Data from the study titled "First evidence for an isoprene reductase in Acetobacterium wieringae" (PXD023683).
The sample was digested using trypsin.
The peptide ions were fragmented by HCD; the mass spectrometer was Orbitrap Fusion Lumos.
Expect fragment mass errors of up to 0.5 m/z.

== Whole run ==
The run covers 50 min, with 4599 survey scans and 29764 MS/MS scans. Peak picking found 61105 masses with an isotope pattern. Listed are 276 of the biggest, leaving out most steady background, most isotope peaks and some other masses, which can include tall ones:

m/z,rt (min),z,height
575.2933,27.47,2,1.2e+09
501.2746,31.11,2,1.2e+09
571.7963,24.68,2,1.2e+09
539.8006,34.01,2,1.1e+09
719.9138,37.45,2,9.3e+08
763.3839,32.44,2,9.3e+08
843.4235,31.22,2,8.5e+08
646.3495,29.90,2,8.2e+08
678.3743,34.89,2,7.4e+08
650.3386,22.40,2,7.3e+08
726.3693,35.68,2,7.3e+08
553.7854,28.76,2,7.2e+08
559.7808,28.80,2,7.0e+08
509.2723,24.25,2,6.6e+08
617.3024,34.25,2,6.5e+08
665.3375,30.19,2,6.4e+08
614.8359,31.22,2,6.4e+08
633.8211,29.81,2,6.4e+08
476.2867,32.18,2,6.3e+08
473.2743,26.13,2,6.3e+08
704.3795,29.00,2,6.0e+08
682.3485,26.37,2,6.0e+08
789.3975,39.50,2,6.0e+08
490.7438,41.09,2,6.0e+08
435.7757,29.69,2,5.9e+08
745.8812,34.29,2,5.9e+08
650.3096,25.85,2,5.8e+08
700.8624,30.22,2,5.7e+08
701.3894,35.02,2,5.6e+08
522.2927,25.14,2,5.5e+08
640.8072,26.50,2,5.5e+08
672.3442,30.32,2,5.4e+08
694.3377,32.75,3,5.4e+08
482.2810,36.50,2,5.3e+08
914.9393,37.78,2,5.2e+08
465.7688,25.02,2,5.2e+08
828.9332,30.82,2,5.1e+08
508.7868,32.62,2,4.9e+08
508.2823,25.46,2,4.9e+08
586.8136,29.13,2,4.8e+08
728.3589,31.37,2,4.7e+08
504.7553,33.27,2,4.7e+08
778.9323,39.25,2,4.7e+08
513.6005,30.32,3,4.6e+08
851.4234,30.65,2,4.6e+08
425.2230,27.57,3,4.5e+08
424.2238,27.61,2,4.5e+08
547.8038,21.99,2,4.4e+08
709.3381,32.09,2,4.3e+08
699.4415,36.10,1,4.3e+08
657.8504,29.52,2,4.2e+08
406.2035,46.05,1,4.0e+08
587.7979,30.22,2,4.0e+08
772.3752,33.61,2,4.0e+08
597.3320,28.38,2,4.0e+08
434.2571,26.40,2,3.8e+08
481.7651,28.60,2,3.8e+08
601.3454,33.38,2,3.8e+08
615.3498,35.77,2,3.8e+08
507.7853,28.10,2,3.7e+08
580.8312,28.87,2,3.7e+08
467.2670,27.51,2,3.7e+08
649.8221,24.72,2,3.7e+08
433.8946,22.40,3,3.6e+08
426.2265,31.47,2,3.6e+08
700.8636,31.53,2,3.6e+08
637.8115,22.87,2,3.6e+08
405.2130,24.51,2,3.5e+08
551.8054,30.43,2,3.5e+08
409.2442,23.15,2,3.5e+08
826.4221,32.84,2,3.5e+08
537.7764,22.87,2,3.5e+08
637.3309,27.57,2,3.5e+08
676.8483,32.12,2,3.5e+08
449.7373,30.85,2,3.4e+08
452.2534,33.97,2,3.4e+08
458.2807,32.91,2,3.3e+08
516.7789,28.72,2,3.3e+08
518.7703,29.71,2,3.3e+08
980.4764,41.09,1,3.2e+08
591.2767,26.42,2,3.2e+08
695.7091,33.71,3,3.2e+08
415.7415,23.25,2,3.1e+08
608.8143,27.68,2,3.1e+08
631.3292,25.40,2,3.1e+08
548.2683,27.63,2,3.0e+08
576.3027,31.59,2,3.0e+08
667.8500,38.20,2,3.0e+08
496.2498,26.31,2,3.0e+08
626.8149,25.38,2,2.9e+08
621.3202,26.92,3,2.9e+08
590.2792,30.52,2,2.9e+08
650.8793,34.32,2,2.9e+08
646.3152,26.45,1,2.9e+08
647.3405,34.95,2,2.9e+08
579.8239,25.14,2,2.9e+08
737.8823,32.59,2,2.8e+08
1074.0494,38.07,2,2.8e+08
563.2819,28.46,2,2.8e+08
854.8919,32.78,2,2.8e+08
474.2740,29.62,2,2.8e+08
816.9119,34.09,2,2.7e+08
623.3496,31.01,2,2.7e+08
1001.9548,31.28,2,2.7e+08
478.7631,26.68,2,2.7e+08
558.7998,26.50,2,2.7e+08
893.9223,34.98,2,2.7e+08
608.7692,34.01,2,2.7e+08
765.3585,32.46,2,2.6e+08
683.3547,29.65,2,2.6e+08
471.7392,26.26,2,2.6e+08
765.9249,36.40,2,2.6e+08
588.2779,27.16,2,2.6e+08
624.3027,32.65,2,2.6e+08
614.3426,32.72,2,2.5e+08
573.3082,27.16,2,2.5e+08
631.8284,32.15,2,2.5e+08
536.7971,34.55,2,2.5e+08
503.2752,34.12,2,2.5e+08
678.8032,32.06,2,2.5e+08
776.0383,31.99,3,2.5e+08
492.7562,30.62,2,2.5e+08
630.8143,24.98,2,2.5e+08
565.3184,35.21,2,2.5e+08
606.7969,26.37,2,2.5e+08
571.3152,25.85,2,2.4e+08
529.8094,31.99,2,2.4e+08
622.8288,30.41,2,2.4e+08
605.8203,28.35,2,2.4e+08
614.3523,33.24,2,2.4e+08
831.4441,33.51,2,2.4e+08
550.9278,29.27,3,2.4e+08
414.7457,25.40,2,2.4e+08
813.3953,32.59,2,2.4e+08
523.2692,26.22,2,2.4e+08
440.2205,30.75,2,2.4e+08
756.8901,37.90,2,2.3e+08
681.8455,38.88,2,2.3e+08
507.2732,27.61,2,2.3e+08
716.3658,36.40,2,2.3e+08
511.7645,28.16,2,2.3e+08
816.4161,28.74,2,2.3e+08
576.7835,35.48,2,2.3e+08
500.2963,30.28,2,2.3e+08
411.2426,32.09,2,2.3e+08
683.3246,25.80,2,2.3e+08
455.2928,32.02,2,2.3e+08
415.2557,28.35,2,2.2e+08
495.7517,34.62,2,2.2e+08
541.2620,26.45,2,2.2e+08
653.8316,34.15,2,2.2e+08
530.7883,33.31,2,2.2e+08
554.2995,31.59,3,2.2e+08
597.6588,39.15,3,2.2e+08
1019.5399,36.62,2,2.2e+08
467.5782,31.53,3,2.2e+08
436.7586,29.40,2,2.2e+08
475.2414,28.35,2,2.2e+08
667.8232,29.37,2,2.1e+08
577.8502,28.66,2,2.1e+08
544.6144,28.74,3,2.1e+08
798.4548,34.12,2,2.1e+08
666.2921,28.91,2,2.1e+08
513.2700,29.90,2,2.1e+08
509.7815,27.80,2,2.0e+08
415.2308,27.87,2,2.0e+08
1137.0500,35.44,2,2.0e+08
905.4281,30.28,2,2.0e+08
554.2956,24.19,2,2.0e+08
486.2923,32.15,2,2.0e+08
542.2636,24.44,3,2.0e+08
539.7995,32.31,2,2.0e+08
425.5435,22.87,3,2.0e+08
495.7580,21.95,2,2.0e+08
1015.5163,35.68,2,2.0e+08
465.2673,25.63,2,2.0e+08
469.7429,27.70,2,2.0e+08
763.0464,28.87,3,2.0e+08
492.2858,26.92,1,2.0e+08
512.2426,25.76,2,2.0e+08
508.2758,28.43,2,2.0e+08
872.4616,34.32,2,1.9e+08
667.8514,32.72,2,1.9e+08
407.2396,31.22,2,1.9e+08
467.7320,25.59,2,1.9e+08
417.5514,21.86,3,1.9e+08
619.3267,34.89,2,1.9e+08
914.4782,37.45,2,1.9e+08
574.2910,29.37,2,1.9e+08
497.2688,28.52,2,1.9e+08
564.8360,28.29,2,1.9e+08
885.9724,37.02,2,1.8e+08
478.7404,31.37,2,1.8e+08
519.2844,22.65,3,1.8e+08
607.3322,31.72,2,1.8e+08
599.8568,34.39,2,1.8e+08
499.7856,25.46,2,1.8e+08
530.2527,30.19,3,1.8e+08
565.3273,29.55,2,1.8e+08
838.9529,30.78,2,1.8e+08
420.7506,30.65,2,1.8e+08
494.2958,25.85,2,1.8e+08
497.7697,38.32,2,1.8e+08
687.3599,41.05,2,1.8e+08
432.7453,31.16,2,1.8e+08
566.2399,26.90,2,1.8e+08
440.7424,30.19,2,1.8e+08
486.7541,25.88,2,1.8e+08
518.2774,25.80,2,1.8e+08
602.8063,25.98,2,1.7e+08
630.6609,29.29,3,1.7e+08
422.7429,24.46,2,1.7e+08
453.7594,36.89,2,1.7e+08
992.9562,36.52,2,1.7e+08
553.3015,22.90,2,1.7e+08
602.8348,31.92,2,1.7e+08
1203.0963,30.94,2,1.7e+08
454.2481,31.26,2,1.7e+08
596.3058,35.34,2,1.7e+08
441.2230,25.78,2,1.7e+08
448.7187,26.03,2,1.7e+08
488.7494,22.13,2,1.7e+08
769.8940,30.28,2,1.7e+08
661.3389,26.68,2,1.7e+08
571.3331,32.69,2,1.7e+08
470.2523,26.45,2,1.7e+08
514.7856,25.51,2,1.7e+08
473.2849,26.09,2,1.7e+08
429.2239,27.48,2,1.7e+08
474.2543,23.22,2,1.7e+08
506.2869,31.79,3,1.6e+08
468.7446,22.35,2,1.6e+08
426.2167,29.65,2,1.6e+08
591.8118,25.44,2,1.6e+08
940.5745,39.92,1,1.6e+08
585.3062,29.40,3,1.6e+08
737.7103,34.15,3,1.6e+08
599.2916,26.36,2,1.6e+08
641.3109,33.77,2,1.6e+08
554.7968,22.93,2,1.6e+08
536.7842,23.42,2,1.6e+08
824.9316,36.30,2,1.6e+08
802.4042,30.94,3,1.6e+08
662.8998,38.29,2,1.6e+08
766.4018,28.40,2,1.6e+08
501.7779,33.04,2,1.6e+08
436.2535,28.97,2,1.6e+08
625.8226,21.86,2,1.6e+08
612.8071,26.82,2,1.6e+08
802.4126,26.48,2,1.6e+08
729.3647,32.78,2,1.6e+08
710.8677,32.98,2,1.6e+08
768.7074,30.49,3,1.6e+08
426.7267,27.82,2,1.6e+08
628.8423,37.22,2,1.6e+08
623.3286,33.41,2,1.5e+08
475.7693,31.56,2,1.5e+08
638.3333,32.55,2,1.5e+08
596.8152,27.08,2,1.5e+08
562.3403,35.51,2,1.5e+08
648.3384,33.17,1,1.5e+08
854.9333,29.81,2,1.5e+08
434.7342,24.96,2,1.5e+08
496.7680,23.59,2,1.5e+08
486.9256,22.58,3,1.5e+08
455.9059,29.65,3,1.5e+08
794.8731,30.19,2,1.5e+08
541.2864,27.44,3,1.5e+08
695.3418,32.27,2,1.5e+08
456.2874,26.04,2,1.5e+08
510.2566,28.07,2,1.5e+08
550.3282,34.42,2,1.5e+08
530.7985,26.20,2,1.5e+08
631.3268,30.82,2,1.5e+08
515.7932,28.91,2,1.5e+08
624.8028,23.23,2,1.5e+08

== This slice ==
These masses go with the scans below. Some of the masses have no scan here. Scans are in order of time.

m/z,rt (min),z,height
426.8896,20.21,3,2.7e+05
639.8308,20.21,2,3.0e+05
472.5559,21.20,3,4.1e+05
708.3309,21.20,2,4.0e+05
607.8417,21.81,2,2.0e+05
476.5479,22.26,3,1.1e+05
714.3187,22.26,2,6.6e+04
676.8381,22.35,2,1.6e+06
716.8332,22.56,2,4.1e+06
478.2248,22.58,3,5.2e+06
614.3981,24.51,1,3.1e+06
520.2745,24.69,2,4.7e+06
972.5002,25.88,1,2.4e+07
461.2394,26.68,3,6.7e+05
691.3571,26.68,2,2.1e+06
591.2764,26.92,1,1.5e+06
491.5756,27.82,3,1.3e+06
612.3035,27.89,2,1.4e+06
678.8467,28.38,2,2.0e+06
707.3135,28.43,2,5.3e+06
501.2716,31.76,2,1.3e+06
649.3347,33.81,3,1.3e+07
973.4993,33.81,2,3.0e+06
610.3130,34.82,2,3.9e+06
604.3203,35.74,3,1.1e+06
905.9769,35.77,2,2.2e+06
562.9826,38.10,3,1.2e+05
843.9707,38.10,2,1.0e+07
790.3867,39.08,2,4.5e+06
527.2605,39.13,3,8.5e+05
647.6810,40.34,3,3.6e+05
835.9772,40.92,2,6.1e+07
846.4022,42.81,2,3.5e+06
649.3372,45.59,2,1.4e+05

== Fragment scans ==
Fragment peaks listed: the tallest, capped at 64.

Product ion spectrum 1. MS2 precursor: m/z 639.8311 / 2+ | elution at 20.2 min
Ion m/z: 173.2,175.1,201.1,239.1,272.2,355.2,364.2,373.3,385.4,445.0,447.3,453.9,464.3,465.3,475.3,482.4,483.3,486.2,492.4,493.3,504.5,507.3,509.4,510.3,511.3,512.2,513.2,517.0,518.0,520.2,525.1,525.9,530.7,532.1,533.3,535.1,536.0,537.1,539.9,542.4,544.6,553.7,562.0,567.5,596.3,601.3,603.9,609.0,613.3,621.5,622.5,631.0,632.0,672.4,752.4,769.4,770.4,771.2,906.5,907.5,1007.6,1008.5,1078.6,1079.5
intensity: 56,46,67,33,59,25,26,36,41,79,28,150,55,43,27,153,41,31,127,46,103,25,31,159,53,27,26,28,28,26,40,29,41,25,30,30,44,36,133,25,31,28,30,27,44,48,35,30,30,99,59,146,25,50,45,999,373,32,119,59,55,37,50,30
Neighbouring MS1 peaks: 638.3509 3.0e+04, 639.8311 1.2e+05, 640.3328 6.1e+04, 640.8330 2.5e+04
Plausible peptides:
- SLATHPASTTHR [near certain]
Fragment matches: [(175.1, "y1"), (601.3, "y5"), (672.4, "y6"), (769.4, "y7"), (906.5, "y8"), (453.9, "y8(2+)"), (1007.6, "y9"), (504.5, "y9(2+)"), (1078.6, "y10"), (539.9, "y10(2+)"), (201.1, "b2"), (272.2, "b3"), (373.3, "b4"), (510.3, "b5"), (752.4, "y7-NH3"), (355.2, "b4-H2O"), (492.4, "b5-H2O"), (173.2, "a2"), (482.4, "a5"), (631.0, "prec-H2O(2+)"), (511.3, "b5+i"), (770.4, "y7+i"), (907.5, "y8+i"), (1008.5, "y9+i"), (1079.5, "y10+i")]

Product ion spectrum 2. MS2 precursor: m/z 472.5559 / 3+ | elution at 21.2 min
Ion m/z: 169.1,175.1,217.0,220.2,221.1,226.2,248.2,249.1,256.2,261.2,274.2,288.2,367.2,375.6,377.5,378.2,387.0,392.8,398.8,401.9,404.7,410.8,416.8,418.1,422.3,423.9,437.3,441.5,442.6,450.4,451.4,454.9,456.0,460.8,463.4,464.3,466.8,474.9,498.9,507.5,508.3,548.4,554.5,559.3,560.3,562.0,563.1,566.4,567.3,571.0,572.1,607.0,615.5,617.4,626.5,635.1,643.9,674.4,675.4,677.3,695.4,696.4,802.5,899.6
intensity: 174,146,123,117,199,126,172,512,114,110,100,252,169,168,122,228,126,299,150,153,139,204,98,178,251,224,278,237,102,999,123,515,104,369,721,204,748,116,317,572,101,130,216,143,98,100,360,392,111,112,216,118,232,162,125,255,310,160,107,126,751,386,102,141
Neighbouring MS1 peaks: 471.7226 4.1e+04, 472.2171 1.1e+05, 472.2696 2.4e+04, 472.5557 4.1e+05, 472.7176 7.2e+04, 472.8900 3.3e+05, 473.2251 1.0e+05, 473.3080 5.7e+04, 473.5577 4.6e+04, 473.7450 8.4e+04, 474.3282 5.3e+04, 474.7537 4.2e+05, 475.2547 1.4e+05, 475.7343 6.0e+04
Plausible peptides:
- EGSENPKDHFQK [near certain]
Fragment matches: [(422.3, "y3"), (559.3, "y4"), (674.4, "y5"), (802.5, "y6"), (401.9, "y6(2+)"), (899.6, "y7"), (450.4, "y7(2+)"), (507.5, "y8(2+)"), (572.1, "y9(2+)"), (615.5, "y10(2+)"), (643.9, "y11(2+)"), (274.2, "b3"), (169.1, "b2-H2O"), (256.2, "b3-H2O"), (466.8, "prec-H2O(3+)")]

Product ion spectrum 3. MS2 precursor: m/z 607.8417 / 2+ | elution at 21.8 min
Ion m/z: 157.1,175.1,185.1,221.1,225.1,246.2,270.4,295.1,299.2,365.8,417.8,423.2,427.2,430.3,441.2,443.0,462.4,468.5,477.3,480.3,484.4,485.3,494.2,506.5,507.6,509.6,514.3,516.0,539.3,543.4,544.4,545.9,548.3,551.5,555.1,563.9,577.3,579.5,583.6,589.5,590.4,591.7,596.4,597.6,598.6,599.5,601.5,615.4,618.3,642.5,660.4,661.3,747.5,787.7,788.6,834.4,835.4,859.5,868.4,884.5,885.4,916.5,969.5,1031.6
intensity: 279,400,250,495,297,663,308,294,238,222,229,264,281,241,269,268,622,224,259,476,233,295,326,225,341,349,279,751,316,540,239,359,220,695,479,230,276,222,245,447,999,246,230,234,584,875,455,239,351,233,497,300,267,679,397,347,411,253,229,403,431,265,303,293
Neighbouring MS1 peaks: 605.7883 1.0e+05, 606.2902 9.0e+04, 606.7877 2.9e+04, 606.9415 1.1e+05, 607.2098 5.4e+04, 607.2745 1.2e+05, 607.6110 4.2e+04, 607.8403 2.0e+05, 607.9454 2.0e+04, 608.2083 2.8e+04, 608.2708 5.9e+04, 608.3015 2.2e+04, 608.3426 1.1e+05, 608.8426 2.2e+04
Plausible peptides:
- LANGAKPTDTVK [near certain]
Fragment matches: [(246.2, "y2"), (462.4, "y4"), (660.4, "y6"), (859.5, "y8"), (430.3, "y8(2+)"), (916.5, "y9"), (516.0, "y10(2+)"), (551.5, "y11(2+)"), (185.1, "b2"), (299.2, "b3"), (427.2, "b5"), (868.4, "b9"), (969.5, "b10"), (642.5, "y6-H2O"), (157.1, "a2"), (598.6, "prec-H2O(2+)")]

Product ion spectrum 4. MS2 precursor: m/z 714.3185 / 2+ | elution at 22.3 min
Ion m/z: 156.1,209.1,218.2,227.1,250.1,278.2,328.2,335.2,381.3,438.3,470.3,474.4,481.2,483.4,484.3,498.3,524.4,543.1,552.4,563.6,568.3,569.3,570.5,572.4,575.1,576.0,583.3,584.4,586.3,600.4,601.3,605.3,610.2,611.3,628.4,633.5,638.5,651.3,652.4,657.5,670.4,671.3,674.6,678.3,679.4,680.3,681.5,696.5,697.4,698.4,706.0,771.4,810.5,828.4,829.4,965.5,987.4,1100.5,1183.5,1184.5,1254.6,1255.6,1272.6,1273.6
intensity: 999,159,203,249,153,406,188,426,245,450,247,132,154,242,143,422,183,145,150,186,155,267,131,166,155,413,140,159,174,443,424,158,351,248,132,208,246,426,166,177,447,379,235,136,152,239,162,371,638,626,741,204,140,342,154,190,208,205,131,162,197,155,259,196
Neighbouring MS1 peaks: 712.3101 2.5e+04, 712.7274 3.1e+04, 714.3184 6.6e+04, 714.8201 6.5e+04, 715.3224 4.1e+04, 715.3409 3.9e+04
Plausible peptides:
- YNGGAHGNSELTAH [near certain]
Fragment matches: [(156.1, "y1"), (227.1, "y2"), (328.2, "y3"), (771.4, "y7"), (828.4, "y8"), (965.5, "y9"), (483.4, "y9(2+)"), (576.0, "y12(2+)"), (278.2, "b2"), (335.2, "b3"), (600.4, "b6"), (987.4, "b10"), (1100.5, "b11"), (1272.6, "b13"), (209.1, "y2-H2O"), (552.4, "y5-H2O"), (583.3, "b6-NH3"), (1183.5, "b12-H2O"), (1184.5, "b12-NH3"), (1254.6, "b13-H2O"), (250.1, "a2"), (829.4, "y8+i"), (1273.6, "b13+i")]

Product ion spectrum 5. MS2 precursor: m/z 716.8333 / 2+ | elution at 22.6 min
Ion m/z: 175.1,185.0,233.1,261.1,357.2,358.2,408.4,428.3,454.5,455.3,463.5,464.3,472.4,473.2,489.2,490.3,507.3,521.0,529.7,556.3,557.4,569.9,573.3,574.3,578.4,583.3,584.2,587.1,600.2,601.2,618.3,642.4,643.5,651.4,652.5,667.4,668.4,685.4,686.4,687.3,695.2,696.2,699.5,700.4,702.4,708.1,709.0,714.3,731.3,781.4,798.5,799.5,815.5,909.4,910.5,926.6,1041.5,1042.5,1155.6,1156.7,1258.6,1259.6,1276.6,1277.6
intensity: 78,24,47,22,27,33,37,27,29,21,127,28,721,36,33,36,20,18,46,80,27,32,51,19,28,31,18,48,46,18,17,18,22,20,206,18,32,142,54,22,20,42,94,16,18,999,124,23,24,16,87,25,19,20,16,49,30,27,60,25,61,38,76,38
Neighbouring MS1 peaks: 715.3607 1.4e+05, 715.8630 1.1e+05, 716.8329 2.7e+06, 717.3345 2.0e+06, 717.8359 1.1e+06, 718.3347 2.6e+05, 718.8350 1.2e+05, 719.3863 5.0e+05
Plausible peptides:
- EMNDQIEQNRR [near certain]
Fragment matches: [(175.1, "y1"), (573.3, "y4"), (408.4, "y6(2+)"), (472.4, "y7(2+)"), (587.1, "y9(2+)"), (652.5, "y10(2+)"), (261.1, "b2"), (490.3, "b4"), (618.3, "b5"), (731.3, "b6"), (1258.6, "b10"), (428.3, "y3-NH3"), (556.3, "y4-NH3"), (685.4, "y5-NH3"), (798.5, "y6-NH3"), (926.6, "y7-NH3"), (463.5, "y7-H2O(2+)"), (1041.5, "y8-NH3"), (1155.6, "y9-NH3"), (357.2, "b3-H2O"), (358.2, "b3-NH3"), (600.2, "b5-H2O"), (714.3, "b6-NH3"), (233.1, "a2"), (708.1, "prec-H2O(2+)"), (557.4, "y4-NH3+i"), (574.3, "y4+i"), (686.4, "y5-NH3+i"), (799.5, "y6-NH3+i"), (1156.7, "y9-NH3+i"), (1259.6, "b10+i")]

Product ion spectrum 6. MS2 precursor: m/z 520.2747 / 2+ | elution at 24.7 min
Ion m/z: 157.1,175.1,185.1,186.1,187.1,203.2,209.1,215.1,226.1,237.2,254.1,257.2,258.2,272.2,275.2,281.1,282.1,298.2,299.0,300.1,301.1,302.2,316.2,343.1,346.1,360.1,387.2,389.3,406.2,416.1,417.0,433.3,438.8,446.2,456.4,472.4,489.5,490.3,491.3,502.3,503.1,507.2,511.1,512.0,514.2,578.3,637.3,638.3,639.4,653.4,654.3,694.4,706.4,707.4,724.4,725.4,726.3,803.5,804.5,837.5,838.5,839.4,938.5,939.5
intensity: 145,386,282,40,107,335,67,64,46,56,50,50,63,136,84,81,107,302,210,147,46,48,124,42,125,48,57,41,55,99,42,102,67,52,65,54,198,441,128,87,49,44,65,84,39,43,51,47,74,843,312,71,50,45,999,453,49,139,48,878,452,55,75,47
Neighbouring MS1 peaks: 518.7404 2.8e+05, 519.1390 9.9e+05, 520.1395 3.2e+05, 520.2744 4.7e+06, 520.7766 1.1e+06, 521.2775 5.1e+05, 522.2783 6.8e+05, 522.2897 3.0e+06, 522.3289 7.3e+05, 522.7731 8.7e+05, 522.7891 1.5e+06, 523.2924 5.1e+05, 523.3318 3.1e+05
Plausible peptides:
- TTLAYGSAQK [near certain]
Fragment matches: [(275.2, "y2"), (346.1, "y3"), (433.3, "y4"), (490.3, "y5"), (653.4, "y6"), (724.4, "y7"), (837.5, "y8"), (938.5, "y9"), (203.2, "b2"), (316.2, "b3"), (387.2, "b4"), (694.4, "b7"), (257.2, "y2-H2O"), (258.2, "y2-NH3"), (706.4, "y7-H2O"), (185.1, "b2-H2O"), (298.2, "b3-H2O"), (175.1, "a2"), (491.3, "y5+i"), (654.3, "y6+i"), (725.4, "y7+i"), (838.5, "y8+i"), (939.5, "y9+i")]

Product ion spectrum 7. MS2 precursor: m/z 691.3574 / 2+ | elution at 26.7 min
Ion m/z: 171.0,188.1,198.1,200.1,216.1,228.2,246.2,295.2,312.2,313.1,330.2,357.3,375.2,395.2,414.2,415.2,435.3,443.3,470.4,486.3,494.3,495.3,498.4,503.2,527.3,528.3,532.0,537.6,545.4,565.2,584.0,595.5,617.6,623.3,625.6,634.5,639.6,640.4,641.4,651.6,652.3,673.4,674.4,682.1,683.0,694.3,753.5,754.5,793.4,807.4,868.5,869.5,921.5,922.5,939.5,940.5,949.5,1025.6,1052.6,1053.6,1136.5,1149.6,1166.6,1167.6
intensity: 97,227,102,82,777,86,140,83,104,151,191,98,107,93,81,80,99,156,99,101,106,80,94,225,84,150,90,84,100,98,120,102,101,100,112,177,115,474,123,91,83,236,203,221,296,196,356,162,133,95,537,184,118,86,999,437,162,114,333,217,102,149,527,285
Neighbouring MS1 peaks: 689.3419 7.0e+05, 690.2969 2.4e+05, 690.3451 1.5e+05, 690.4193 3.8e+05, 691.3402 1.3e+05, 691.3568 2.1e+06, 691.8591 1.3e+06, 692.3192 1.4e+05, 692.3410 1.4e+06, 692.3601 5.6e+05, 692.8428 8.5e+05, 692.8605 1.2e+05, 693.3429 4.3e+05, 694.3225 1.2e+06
Plausible peptides:
- NTNLADIHQEVK [near certain]
Fragment matches: [(246.2, "y2"), (375.2, "y3"), (503.2, "y4"), (640.4, "y5"), (753.5, "y6"), (868.5, "y7"), (939.5, "y8"), (470.4, "y8(2+)"), (1052.6, "y9"), (1166.6, "y10"), (584.0, "y10(2+)"), (634.5, "y11(2+)"), (216.1, "b2"), (330.2, "b3"), (443.3, "b4"), (1136.5, "b10"), (228.2, "y2-H2O"), (623.3, "y5-NH3"), (921.5, "y8-H2O"), (1149.6, "y10-NH3"), (198.1, "b2-H2O"), (312.2, "b3-H2O"), (313.1, "b3-NH3"), (188.1, "a2"), (486.3, "a5 or y4-NH3"), (641.4, "y5+i"), (754.5, "y6+i"), (869.5, "y7+i"), (940.5, "y8+i"), (1053.6, "y9+i"), (1167.6, "y10+i")]

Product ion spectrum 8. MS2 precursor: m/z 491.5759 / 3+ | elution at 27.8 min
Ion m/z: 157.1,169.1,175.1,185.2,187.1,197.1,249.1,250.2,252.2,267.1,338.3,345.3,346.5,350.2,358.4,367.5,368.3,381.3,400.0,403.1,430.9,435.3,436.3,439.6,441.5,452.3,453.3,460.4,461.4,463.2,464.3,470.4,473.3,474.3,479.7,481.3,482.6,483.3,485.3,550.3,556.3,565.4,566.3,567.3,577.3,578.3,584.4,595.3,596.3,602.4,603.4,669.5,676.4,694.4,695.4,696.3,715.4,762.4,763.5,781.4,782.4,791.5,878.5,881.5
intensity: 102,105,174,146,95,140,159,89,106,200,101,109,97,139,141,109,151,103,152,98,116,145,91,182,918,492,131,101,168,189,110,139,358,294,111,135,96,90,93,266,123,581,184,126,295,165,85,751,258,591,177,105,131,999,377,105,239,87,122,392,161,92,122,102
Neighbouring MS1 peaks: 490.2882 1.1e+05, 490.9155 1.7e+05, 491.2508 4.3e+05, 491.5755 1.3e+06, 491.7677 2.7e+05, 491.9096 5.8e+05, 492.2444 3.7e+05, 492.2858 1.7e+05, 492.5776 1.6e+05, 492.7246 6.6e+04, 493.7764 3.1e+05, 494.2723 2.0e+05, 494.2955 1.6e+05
Plausible peptides:
- EHTLNPSEINYR [near certain]
Fragment matches: [(175.1, "y1"), (338.3, "y2"), (452.3, "y3"), (565.4, "y4"), (694.4, "y5"), (781.4, "y6"), (878.5, "y7"), (267.1, "b2"), (368.3, "b3"), (481.3, "b4"), (595.3, "b5"), (435.3, "y3-NH3"), (676.4, "y5-H2O"), (249.1, "b2-H2O"), (350.2, "b3-H2O"), (463.2, "b4-H2O"), (577.3, "b5-H2O"), (453.3, "y3+i"), (566.3, "y4+i"), (596.3, "b5+i"), (695.4, "y5+i"), (782.4, "y6+i")]

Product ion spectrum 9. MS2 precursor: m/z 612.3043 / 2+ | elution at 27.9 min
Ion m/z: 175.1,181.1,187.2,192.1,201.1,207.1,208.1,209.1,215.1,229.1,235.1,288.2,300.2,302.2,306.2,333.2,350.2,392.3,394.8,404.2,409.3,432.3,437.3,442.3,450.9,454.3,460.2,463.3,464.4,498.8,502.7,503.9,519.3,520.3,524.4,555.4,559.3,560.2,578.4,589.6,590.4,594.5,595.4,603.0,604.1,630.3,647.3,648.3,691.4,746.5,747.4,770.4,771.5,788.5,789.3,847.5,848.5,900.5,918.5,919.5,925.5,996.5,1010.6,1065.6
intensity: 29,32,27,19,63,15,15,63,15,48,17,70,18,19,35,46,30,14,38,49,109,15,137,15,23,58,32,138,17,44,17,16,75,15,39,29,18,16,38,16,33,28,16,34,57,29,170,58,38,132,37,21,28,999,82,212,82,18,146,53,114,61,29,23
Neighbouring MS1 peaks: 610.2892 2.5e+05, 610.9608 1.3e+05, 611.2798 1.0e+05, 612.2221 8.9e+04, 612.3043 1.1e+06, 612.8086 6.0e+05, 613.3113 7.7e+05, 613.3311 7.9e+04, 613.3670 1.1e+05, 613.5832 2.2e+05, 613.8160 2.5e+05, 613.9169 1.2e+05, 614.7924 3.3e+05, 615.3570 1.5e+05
Plausible peptides:
- ASFATVQDATGR [near certain]
Fragment matches: [(175.1, "y1"), (333.2, "y3"), (404.2, "y4"), (519.3, "y5"), (647.3, "y6"), (746.5, "y7"), (847.5, "y8"), (918.5, "y9"), (1065.6, "y10"), (306.2, "b3"), (630.3, "y6-NH3"), (288.2, "b3-H2O"), (460.2, "b5-H2O"), (559.3, "b6-H2O"), (520.3, "y5+i"), (648.3, "y6+i"), (747.4, "y7+i"), (848.5, "y8+i"), (919.5, "y9+i")]

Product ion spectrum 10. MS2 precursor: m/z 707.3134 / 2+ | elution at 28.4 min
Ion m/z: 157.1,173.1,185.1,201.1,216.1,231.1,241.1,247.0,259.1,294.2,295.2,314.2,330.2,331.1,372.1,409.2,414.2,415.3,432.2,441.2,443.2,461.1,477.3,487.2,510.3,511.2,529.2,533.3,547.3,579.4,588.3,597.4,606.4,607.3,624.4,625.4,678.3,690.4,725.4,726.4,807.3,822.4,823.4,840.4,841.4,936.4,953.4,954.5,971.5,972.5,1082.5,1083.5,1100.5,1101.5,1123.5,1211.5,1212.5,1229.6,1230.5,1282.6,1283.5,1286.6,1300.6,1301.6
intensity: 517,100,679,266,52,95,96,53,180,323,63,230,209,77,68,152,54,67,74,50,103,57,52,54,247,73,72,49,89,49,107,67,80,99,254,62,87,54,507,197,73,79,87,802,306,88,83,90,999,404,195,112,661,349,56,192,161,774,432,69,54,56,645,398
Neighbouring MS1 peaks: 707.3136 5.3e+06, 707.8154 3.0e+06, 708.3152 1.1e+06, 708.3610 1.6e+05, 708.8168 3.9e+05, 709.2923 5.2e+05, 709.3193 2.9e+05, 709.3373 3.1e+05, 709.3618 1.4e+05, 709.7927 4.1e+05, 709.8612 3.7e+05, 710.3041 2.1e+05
Plausible peptides:
- IAEEMDTNTDFK [near certain]
Fragment matches: [(294.2, "y2"), (409.2, "y3"), (510.3, "y4"), (624.4, "y5"), (725.4, "y6"), (840.4, "y7"), (971.5, "y8"), (1100.5, "y9"), (1229.6, "y10"), (1300.6, "y11"), (185.1, "b2"), (314.2, "b3"), (443.2, "b4"), (606.4, "y5-H2O"), (607.3, "y5-NH3"), (822.4, "y7-H2O"), (823.4, "y7-NH3"), (953.4, "y8-H2O"), (954.5, "y8-NH3"), (477.3, "y8-H2O(2+)"), (1082.5, "y9-H2O"), (1211.5, "y10-H2O"), (1282.6, "y11-H2O"), (157.1, "a2"), (415.3, "a4"), (511.2, "y4+i"), (625.4, "y5+i"), (726.4, "y6+i"), (841.4, "y7+i"), (972.5, "y8+i"), (1101.5, "y9+i"), (1230.5, "y10+i"), (1301.6, "y11+i")]

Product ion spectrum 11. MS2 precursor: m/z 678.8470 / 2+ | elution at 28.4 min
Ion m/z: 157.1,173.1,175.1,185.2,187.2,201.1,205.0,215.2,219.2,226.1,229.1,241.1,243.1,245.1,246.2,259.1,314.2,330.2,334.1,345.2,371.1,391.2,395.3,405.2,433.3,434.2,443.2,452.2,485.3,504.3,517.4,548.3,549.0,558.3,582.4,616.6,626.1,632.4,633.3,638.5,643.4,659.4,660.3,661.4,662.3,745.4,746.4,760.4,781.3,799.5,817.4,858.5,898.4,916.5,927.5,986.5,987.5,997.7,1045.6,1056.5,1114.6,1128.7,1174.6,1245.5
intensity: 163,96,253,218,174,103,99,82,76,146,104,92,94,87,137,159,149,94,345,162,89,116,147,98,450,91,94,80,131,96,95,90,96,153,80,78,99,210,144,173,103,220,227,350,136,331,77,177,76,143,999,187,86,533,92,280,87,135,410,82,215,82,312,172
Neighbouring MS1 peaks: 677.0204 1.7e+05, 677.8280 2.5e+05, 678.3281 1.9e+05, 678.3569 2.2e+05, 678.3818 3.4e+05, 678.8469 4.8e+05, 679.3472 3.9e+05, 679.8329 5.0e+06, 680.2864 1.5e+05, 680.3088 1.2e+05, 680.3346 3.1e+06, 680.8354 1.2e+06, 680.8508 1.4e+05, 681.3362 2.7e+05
Plausible peptides:
- NQQQIIDEVNR [near certain]
Fragment matches: [(175.1, "y1"), (517.4, "y4"), (632.4, "y5"), (745.4, "y6"), (858.5, "y7"), (986.5, "y8"), (1114.6, "y9"), (243.1, "b2"), (371.1, "b3"), (157.1, "y1-H2O"), (226.1, "b2-NH3"), (215.2, "a2"), (746.4, "y6+i"), (987.5, "y8+i")]

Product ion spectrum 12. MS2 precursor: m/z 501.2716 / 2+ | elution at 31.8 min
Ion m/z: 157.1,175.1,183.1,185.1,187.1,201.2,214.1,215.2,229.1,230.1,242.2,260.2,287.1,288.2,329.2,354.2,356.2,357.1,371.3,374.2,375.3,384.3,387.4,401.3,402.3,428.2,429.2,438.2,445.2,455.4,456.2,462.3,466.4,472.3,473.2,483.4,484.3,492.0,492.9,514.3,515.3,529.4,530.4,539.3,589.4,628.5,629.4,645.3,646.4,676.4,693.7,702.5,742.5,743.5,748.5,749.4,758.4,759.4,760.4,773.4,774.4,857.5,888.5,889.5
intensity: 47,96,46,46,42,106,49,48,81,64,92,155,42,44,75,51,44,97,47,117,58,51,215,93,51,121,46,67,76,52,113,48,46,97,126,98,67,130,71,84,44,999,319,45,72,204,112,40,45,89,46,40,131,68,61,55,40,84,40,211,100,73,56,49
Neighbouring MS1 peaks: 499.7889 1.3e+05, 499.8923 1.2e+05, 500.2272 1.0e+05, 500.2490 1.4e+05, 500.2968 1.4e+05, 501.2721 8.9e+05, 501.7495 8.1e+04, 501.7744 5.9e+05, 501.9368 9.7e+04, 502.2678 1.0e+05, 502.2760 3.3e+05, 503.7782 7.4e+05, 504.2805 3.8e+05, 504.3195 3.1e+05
Plausible peptides:
- SGDNVGALLR [near certain]
Fragment matches: [(175.1, "y1"), (288.2, "y2"), (401.3, "y3"), (472.3, "y4"), (529.4, "y5"), (628.5, "y6"), (742.5, "y7"), (857.5, "y8"), (260.2, "b3"), (374.2, "b4"), (473.2, "b5"), (157.1, "y1-H2O"), (384.3, "y3-NH3"), (242.2, "b3-H2O"), (356.2, "b4-H2O"), (357.1, "b4-NH3"), (456.2, "b5-NH3"), (445.2, "a5"), (530.4, "y5+i"), (629.4, "y6+i"), (743.5, "y7+i")]

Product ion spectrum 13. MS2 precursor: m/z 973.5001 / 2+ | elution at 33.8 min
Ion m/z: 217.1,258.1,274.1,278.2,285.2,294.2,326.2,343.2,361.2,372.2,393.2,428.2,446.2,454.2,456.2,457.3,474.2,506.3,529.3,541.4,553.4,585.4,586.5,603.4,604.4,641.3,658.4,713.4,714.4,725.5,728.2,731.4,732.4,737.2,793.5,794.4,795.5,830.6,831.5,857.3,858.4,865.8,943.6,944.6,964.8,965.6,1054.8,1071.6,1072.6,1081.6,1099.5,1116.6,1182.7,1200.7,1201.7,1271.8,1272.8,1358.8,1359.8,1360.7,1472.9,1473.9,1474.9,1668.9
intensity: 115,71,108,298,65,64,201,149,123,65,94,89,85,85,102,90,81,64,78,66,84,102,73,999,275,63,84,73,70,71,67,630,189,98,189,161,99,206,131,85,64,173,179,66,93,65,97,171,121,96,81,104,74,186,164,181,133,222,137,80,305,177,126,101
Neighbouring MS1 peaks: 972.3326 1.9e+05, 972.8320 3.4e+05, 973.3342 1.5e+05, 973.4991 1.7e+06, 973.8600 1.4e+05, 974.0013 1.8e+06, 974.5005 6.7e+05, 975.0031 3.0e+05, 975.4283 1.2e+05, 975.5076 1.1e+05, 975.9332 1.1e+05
Plausible peptides:
- SEGSLNSAEQLVKPLDMK [near certain]
Fragment matches: [(278.2, "y2"), (393.2, "y3"), (506.3, "y4"), (603.4, "y5"), (731.4, "y6"), (830.6, "y7"), (943.6, "y8"), (1071.6, "y9"), (1200.7, "y10"), (1271.8, "y11"), (1358.8, "y12"), (1472.9, "y13"), (737.2, "y13(2+)"), (793.5, "y14(2+)"), (865.8, "y16(2+)"), (217.1, "b2"), (274.1, "b3"), (361.2, "b4"), (474.2, "b5"), (1116.6, "b11"), (1668.9, "b16"), (585.4, "y5-H2O"), (713.4, "y6-H2O"), (1182.7, "y10-H2O"), (343.2, "b4-H2O"), (456.2, "b5-H2O"), (658.4, "b7-NH3"), (857.3, "b9-H2O"), (1099.5, "b11-NH3"), (446.2, "a5"), (964.8, "prec-H2O(2+)"), (604.4, "y5+i"), (732.4, "y6+i"), (831.5, "y7+i"), (944.6, "y8+i"), (1072.6, "y9+i"), (1201.7, "y10+i"), (1272.8, "y11+i"), (1359.8, "y12+i"), (1473.9, "y13+i")]

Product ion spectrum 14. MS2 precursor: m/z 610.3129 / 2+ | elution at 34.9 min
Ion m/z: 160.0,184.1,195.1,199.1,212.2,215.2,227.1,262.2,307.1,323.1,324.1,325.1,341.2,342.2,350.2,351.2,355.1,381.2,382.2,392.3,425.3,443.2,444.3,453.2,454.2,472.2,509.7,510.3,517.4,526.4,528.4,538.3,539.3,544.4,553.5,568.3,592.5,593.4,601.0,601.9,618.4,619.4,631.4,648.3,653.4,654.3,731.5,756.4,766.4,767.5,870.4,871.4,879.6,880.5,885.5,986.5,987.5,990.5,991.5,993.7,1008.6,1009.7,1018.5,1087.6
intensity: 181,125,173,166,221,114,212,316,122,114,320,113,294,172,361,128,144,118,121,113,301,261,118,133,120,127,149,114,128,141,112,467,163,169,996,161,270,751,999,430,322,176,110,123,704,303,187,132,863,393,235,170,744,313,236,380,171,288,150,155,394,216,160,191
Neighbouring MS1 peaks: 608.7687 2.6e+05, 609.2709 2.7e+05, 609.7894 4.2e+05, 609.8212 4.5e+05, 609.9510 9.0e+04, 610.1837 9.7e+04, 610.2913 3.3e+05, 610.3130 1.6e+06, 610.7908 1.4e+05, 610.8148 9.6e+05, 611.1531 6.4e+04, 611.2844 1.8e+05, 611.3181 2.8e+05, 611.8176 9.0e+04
Plausible peptides:
- NPEILDLYDK [near certain]
Fragment matches: [(262.2, "y2"), (425.3, "y3"), (538.3, "y4"), (653.4, "y5"), (766.4, "y6"), (879.6, "y7"), (1008.6, "y8"), (553.5, "y9(2+)"), (212.2, "b2"), (341.2, "b3"), (990.5, "y8-H2O"), (1087.6, "y9-H2O"), (195.1, "b2-NH3"), (323.1, "b3-H2O"), (324.1, "b3-NH3"), (184.1, "a2"), (539.3, "y4+i"), (654.3, "y5+i"), (767.5, "y6+i"), (880.5, "y7+i"), (1009.7, "y8+i")]

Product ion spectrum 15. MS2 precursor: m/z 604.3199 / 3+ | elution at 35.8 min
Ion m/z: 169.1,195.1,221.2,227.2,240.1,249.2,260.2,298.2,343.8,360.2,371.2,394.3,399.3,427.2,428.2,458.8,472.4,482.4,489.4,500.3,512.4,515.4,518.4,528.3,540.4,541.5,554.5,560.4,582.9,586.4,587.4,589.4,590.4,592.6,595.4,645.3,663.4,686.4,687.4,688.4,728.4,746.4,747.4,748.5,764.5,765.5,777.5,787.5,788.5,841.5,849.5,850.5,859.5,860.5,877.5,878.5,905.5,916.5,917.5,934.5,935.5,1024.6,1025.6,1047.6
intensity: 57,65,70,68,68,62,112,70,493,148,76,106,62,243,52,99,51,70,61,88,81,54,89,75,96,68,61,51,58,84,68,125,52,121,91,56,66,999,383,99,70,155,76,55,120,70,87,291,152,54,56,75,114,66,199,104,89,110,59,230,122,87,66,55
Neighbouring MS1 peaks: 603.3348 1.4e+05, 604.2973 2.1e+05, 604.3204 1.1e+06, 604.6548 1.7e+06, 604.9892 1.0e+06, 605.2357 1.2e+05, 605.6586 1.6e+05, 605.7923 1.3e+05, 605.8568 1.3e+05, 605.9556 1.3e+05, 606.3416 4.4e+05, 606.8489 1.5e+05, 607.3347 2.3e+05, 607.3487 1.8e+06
Plausible peptides:
- EKLEYTLFTPAEEIK [near certain]
Fragment matches: [(260.2, "y2"), (518.4, "y4"), (589.4, "y5"), (686.4, "y6"), (343.8, "y6(2+)"), (787.5, "y7"), (394.3, "y7(2+)"), (934.5, "y8"), (1047.6, "y9"), (777.5, "y13(2+)"), (841.5, "y14(2+)"), (500.3, "b4"), (663.4, "b5"), (764.5, "b6"), (877.5, "b7"), (1024.6, "b8"), (916.5, "y8-H2O"), (458.8, "y8-H2O(2+)"), (240.1, "b2-H2O"), (482.4, "b4-H2O"), (645.3, "b5-H2O"), (746.4, "b6-H2O"), (859.5, "b7-H2O"), (472.4, "a4"), (590.4, "y5+i"), (687.4, "y6+i"), (765.5, "b6+i"), (788.5, "y7+i"), (878.5, "b7+i"), (935.5, "y8+i"), (1025.6, "b8+i")]

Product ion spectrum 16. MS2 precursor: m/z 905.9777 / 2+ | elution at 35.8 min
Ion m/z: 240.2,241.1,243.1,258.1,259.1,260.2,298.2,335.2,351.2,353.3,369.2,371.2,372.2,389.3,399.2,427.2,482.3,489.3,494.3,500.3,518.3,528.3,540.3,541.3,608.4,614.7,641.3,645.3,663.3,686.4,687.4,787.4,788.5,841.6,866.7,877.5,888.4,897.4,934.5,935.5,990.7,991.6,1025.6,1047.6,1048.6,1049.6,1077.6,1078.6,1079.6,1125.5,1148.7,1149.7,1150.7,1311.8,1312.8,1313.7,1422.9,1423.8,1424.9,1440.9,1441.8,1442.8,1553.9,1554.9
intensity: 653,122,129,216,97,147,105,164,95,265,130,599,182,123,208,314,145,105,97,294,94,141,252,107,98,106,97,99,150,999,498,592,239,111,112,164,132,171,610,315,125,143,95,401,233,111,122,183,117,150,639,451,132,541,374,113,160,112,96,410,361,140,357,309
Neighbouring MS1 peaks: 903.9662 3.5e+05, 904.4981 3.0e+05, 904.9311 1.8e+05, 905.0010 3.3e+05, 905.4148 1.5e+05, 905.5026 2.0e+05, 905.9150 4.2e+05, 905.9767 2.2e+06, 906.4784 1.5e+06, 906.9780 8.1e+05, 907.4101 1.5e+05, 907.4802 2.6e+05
Same neutral mass as scan 15, in a different charge state and at about the same time. The peaks in common include that scan's b7, y2, y4, y6, y7, y8, y9 and y14(2+).
Plausible peptides:
- EKLEYTLFTPAEEIK [near certain]
Fragment matches: [(260.2, "y2"), (389.3, "y3"), (518.3, "y4"), (686.4, "y6"), (787.4, "y7"), (934.5, "y8"), (1047.6, "y9"), (1148.7, "y10"), (1311.8, "y11"), (1440.9, "y12"), (1553.9, "y13"), (841.6, "y14(2+)"), (258.1, "b2"), (371.2, "b3"), (500.3, "b4"), (663.3, "b5"), (877.5, "b7"), (1125.5, "b9"), (240.2, "b2-H2O"), (353.3, "b3-H2O"), (482.3, "b4-H2O"), (645.3, "b5-H2O"), (897.4, "prec-H2O(2+)"), (687.4, "y6+i"), (788.5, "y7+i"), (935.5, "y8+i"), (1048.6, "y9+i"), (1149.7, "y10+i"), (1312.8, "y11+i"), (1441.8, "y12+i"), (1554.9, "y13+i")]

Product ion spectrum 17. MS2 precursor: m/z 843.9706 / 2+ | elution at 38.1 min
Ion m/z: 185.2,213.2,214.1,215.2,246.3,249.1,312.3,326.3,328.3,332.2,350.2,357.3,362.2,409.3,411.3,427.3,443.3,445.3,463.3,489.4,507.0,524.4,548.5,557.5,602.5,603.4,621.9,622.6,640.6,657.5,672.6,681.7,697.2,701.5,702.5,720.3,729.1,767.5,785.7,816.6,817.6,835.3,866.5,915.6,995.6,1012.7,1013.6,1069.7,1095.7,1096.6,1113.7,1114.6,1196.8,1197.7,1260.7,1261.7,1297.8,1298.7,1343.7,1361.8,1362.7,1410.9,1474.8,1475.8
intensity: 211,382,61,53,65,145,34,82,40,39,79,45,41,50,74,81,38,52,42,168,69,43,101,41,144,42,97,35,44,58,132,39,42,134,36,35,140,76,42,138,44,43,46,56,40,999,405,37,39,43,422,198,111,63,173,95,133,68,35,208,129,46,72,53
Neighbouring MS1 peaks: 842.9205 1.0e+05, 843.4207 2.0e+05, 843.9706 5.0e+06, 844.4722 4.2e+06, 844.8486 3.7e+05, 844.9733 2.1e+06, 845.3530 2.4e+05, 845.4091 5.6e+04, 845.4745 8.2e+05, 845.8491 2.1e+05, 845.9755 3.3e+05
Plausible peptides:
- VLLTM[Oxidation]TPVDVINEVK [near certain]
Fragment matches: [(246.3, "y2"), (489.4, "y4"), (602.5, "y5"), (701.5, "y6"), (816.6, "y7"), (915.6, "y8"), (1012.7, "y9"), (507.0, "y9(2+)"), (1113.7, "y10"), (1260.7, "y11"), (1361.8, "y12"), (681.7, "y12(2+)"), (1474.8, "y13"), (213.2, "b2"), (326.3, "b3"), (427.3, "b4"), (357.3, "y3-H2O"), (995.6, "y9-NH3"), (1095.7, "y10-H2O"), (1096.6, "y10-NH3"), (548.5, "y10-H2O(2+)"), (621.9, "y11-H2O(2+)"), (1343.7, "y12-H2O"), (672.6, "y12-H2O(2+)"), (729.1, "y13-H2O(2+)"), (409.3, "b4-H2O"), (657.5, "b6-H2O"), (185.2, "a2"), (603.4, "y5+i"), (702.5, "y6+i"), (817.6, "y7+i"), (1013.6, "y9+i"), (1114.6, "y10+i"), (1261.7, "y11+i"), (1362.7, "y12+i"), (1475.8, "y13+i")]

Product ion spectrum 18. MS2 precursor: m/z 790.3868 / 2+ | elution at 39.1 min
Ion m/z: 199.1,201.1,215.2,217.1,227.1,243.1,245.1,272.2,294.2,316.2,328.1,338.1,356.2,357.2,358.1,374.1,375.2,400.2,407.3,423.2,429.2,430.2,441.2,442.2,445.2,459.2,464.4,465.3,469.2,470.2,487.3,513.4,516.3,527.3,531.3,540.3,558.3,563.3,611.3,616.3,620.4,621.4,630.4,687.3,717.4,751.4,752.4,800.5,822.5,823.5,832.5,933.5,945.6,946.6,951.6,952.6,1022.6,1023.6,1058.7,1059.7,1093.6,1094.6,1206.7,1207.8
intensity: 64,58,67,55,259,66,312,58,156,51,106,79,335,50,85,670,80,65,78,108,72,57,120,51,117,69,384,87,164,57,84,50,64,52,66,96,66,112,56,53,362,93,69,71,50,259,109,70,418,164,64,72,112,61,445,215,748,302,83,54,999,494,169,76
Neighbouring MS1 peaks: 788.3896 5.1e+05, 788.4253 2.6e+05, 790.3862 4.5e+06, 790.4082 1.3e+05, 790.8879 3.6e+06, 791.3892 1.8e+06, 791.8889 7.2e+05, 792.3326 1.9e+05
Plausible peptides:
- EDEIAAEAMGVGLFK [near certain]
Fragment matches: [(294.2, "y2"), (407.3, "y3"), (464.4, "y4"), (563.3, "y5"), (620.4, "y6"), (751.4, "y7"), (822.5, "y8"), (951.6, "y9"), (1022.6, "y10"), (1093.6, "y11"), (1206.7, "y12"), (245.1, "b2"), (374.1, "b3"), (487.3, "b4"), (558.3, "b5"), (933.5, "y9-H2O"), (227.1, "b2-H2O"), (356.2, "b3-H2O"), (469.2, "b4-H2O"), (540.3, "b5-H2O"), (611.3, "b6-H2O"), (217.1, "a2"), (459.2, "a4"), (357.2, "b3-H2O+i"), (375.2, "b3+i"), (465.3, "y4+i"), (621.4, "y6+i"), (752.4, "y7+i"), (823.5, "y8+i"), (952.6, "y9+i"), (1023.6, "y10+i"), (1094.6, "y11+i"), (1207.8, "y12+i")]

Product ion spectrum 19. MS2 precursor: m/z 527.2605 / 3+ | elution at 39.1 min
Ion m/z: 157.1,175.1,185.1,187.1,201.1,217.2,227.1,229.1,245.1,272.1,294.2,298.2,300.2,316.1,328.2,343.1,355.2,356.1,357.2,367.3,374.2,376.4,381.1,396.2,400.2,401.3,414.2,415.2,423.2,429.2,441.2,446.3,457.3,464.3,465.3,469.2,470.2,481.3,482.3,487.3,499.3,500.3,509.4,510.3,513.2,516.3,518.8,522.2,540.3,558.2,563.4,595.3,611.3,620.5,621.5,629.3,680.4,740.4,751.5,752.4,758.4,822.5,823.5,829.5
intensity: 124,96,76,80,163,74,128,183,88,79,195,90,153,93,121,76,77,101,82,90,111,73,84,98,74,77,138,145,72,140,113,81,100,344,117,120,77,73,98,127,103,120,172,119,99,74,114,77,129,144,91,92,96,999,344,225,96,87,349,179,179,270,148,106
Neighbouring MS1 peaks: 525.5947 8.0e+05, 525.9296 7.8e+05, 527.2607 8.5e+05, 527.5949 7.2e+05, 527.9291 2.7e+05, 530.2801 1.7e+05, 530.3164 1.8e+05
The same neutral mass as scan 18, at another charge and at about the same time. The peaks in common include scan 18's b4, b5, y2, y4, y5, y6, y7 and y8.
Plausible peptides:
- EDEIAAEAMGVGLFK [near certain]
Fragment matches: [(294.2, "y2"), (464.3, "y4"), (563.4, "y5"), (620.5, "y6"), (751.5, "y7"), (376.4, "y7(2+)"), (822.5, "y8"), (245.1, "b2"), (374.2, "b3"), (487.3, "b4"), (558.2, "b5"), (629.3, "b6"), (758.4, "b7"), (829.5, "b8"), (415.2, "b8(2+)"), (509.4, "b10(2+)"), (446.3, "y4-H2O"), (227.1, "b2-H2O"), (356.1, "b3-H2O"), (611.3, "b6-H2O"), (740.4, "b7-H2O"), (217.2, "a2"), (465.3, "y4+i"), (621.5, "y6+i"), (752.4, "y7+i"), (823.5, "y8+i")]

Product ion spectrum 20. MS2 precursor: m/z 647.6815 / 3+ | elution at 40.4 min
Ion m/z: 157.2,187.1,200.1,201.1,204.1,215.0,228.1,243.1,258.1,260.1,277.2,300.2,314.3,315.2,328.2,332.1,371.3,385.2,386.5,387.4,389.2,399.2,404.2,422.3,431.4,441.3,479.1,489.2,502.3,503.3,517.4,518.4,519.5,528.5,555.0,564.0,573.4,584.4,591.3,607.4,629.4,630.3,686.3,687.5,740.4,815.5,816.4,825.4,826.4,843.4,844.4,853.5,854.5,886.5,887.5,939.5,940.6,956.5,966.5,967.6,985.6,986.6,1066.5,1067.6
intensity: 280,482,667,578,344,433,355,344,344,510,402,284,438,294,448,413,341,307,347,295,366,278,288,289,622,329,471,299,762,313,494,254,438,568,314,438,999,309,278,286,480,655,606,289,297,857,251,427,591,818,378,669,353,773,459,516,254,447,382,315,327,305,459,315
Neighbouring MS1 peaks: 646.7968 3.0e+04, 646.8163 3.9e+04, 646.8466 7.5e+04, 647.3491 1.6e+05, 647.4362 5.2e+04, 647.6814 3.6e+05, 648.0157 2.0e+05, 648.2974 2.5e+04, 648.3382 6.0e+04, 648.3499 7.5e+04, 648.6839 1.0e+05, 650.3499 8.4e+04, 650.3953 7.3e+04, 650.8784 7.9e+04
Plausible peptides:
- QLTDNEAAIVAELAAVQGK [near certain]
Fragment matches: [(204.1, "y2"), (332.1, "y3"), (431.4, "y4"), (502.3, "y5"), (573.4, "y6"), (686.3, "y7"), (815.5, "y8"), (886.5, "y9"), (985.6, "y10"), (843.4, "b8"), (422.3, "b8(2+)"), (956.5, "b9"), (479.1, "b9(2+)"), (528.5, "b10(2+)"), (564.0, "b11(2+)"), (314.3, "y3-H2O"), (503.3, "y5+i"), (687.5, "y7+i"), (816.4, "y8+i"), (844.4, "b8+i"), (887.5, "y9+i")]

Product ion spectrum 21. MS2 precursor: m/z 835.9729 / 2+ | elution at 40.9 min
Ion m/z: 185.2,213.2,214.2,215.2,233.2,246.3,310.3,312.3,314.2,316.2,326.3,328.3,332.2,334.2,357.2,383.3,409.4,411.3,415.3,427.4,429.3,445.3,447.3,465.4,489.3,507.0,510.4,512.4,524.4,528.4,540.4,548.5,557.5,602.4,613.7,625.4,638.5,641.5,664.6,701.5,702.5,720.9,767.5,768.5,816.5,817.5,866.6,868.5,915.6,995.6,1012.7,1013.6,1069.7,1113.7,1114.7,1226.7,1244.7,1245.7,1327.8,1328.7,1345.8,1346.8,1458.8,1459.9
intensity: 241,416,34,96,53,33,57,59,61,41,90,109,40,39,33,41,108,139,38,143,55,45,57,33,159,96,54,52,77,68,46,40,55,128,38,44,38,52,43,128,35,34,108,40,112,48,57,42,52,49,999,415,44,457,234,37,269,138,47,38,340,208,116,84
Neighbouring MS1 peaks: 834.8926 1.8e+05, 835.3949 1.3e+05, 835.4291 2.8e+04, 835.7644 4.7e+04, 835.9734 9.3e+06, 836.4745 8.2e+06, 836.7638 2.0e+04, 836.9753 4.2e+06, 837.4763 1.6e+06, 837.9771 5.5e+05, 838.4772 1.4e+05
Compared with scan 17, this peptide measures about 16.00 Da lighter. Shared peaks include scan 17's y4, y5, y6, y7, y8, y9, y9(2+) and y10. Shifted by that mass: scan 17's y11 to 1244.7, y12 to 1345.8, y13 to 1458.8.
Plausible peptides:
- VLLTMTPVDVINEVK [near certain]
Fragment matches: [(246.3, "y2"), (489.3, "y4"), (602.4, "y5"), (701.5, "y6"), (816.5, "y7"), (915.6, "y8"), (1012.7, "y9"), (507.0, "y9(2+)"), (1113.7, "y10"), (557.5, "y10(2+)"), (1244.7, "y11"), (1345.8, "y12"), (1458.8, "y13"), (213.2, "b2"), (326.3, "b3"), (427.4, "b4"), (1069.7, "b10"), (357.2, "y3-H2O"), (995.6, "y9-NH3"), (1226.7, "y11-H2O"), (1327.8, "y12-H2O"), (409.4, "b4-H2O"), (540.4, "b5-H2O"), (641.5, "b6-H2O"), (185.2, "a2"), (702.5, "y6+i"), (817.5, "y7+i"), (1013.6, "y9+i"), (1114.7, "y10+i"), (1245.7, "y11+i"), (1346.8, "y12+i"), (1459.9, "y13+i")]

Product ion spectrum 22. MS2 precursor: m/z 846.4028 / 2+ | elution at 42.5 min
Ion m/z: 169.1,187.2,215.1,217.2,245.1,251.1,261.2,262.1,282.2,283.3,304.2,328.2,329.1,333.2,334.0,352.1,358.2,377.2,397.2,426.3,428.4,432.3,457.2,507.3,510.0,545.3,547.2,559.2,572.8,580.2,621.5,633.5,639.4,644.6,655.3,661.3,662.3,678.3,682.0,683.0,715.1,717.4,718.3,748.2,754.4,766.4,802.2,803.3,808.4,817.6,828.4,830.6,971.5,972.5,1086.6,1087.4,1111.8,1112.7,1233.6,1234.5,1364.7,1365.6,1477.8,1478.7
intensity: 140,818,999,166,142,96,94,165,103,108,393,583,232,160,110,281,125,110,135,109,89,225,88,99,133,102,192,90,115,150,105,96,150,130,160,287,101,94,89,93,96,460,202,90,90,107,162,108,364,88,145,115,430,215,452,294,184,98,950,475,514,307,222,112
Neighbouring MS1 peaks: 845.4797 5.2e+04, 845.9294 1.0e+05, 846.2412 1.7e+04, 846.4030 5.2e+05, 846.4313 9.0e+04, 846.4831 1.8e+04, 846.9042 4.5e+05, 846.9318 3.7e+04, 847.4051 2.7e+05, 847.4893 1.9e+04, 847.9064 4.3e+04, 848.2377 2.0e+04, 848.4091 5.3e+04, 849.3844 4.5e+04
Plausible peptides:
- TLLMFDYFNDVADK [near certain]
Fragment matches: [(262.1, "y2"), (333.2, "y3"), (432.3, "y4"), (547.2, "y5"), (661.3, "y6"), (808.4, "y7"), (971.5, "y8"), (1086.6, "y9"), (1233.6, "y10"), (1364.7, "y11"), (683.0, "y11(2+)"), (1477.8, "y12"), (215.1, "b2"), (328.2, "b3"), (245.1, "y2-NH3"), (187.2, "a2"), (662.3, "y6+i"), (972.5, "y8+i"), (1087.4, "y9+i"), (1234.5, "y10+i"), (1365.6, "y11+i"), (1478.7, "y12+i")]

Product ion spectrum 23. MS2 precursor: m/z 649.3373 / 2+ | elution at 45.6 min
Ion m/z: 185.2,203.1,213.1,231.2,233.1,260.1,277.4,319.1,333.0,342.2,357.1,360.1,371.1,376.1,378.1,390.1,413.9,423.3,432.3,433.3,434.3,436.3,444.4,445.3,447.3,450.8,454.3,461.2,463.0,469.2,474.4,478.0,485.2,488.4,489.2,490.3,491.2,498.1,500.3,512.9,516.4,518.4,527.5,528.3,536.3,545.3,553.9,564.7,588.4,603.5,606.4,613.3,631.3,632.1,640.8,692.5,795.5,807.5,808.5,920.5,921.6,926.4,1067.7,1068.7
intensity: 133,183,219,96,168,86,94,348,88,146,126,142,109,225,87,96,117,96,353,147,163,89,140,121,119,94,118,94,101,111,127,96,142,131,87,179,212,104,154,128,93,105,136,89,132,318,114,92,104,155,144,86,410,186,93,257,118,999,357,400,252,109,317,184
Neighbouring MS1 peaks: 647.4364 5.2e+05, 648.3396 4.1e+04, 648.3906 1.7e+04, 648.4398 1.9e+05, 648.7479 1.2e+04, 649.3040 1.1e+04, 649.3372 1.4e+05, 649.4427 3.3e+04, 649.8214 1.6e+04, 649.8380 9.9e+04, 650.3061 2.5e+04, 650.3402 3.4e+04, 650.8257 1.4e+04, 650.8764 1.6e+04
Plausible peptides:
- ETFIDFILGDK [near certain]
Fragment matches: [(319.1, "y3"), (432.3, "y4"), (545.3, "y5"), (692.5, "y6"), (807.5, "y7"), (920.5, "y8"), (1067.7, "y9"), (231.2, "b2"), (378.1, "b3"), (491.2, "b4"), (606.4, "b5"), (213.1, "b2-H2O"), (360.1, "b3-H2O"), (588.4, "b5-H2O"), (203.1, "a2"), (808.5, "y7+i"), (921.6, "y8+i"), (1068.7, "y9+i")]

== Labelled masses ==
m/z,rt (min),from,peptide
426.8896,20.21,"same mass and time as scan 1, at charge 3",SLATHPASTTHR
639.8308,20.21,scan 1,SLATHPASTTHR
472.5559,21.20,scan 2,EGSENPKDHFQK
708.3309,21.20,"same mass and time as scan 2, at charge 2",EGSENPKDHFQK
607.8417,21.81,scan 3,LANGAKPTDTVK
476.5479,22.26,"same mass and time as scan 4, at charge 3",YNGGAHGNSELTAH
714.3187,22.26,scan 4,YNGGAHGNSELTAH
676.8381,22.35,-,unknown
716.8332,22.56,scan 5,EMNDQIEQNRR
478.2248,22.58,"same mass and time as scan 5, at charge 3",EMNDQIEQNRR
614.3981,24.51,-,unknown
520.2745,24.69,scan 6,TTLAYGSAQK
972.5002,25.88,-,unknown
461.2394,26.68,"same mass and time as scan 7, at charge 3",NTNLADIHQEVK
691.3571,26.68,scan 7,NTNLADIHQEVK
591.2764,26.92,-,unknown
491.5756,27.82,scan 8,EHTLNPSEINYR
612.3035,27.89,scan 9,ASFATVQDATGR
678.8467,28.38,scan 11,NQQQIIDEVNR
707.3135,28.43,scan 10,IAEEMDTNTDFK
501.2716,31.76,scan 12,SGDNVGALLR
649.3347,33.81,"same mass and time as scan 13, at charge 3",SEGSLNSAEQLVKPLDMK
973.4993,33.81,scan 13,SEGSLNSAEQLVKPLDMK
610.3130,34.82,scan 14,NPEILDLYDK
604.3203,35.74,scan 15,EKLEYTLFTPAEEIK
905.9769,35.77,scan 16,EKLEYTLFTPAEEIK
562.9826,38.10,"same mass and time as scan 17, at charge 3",VLLTM[Oxidation]TPVDVINEVK
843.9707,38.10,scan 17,VLLTM[Oxidation]TPVDVINEVK
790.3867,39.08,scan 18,EDEIAAEAMGVGLFK
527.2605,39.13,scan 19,EDEIAAEAMGVGLFK
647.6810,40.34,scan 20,QLTDNEAAIVAELAAVQGK
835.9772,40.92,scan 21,VLLTMTPVDVINEVK
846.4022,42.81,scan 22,TLLMFDYFNDVADK
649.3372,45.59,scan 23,ETFIDFILGDK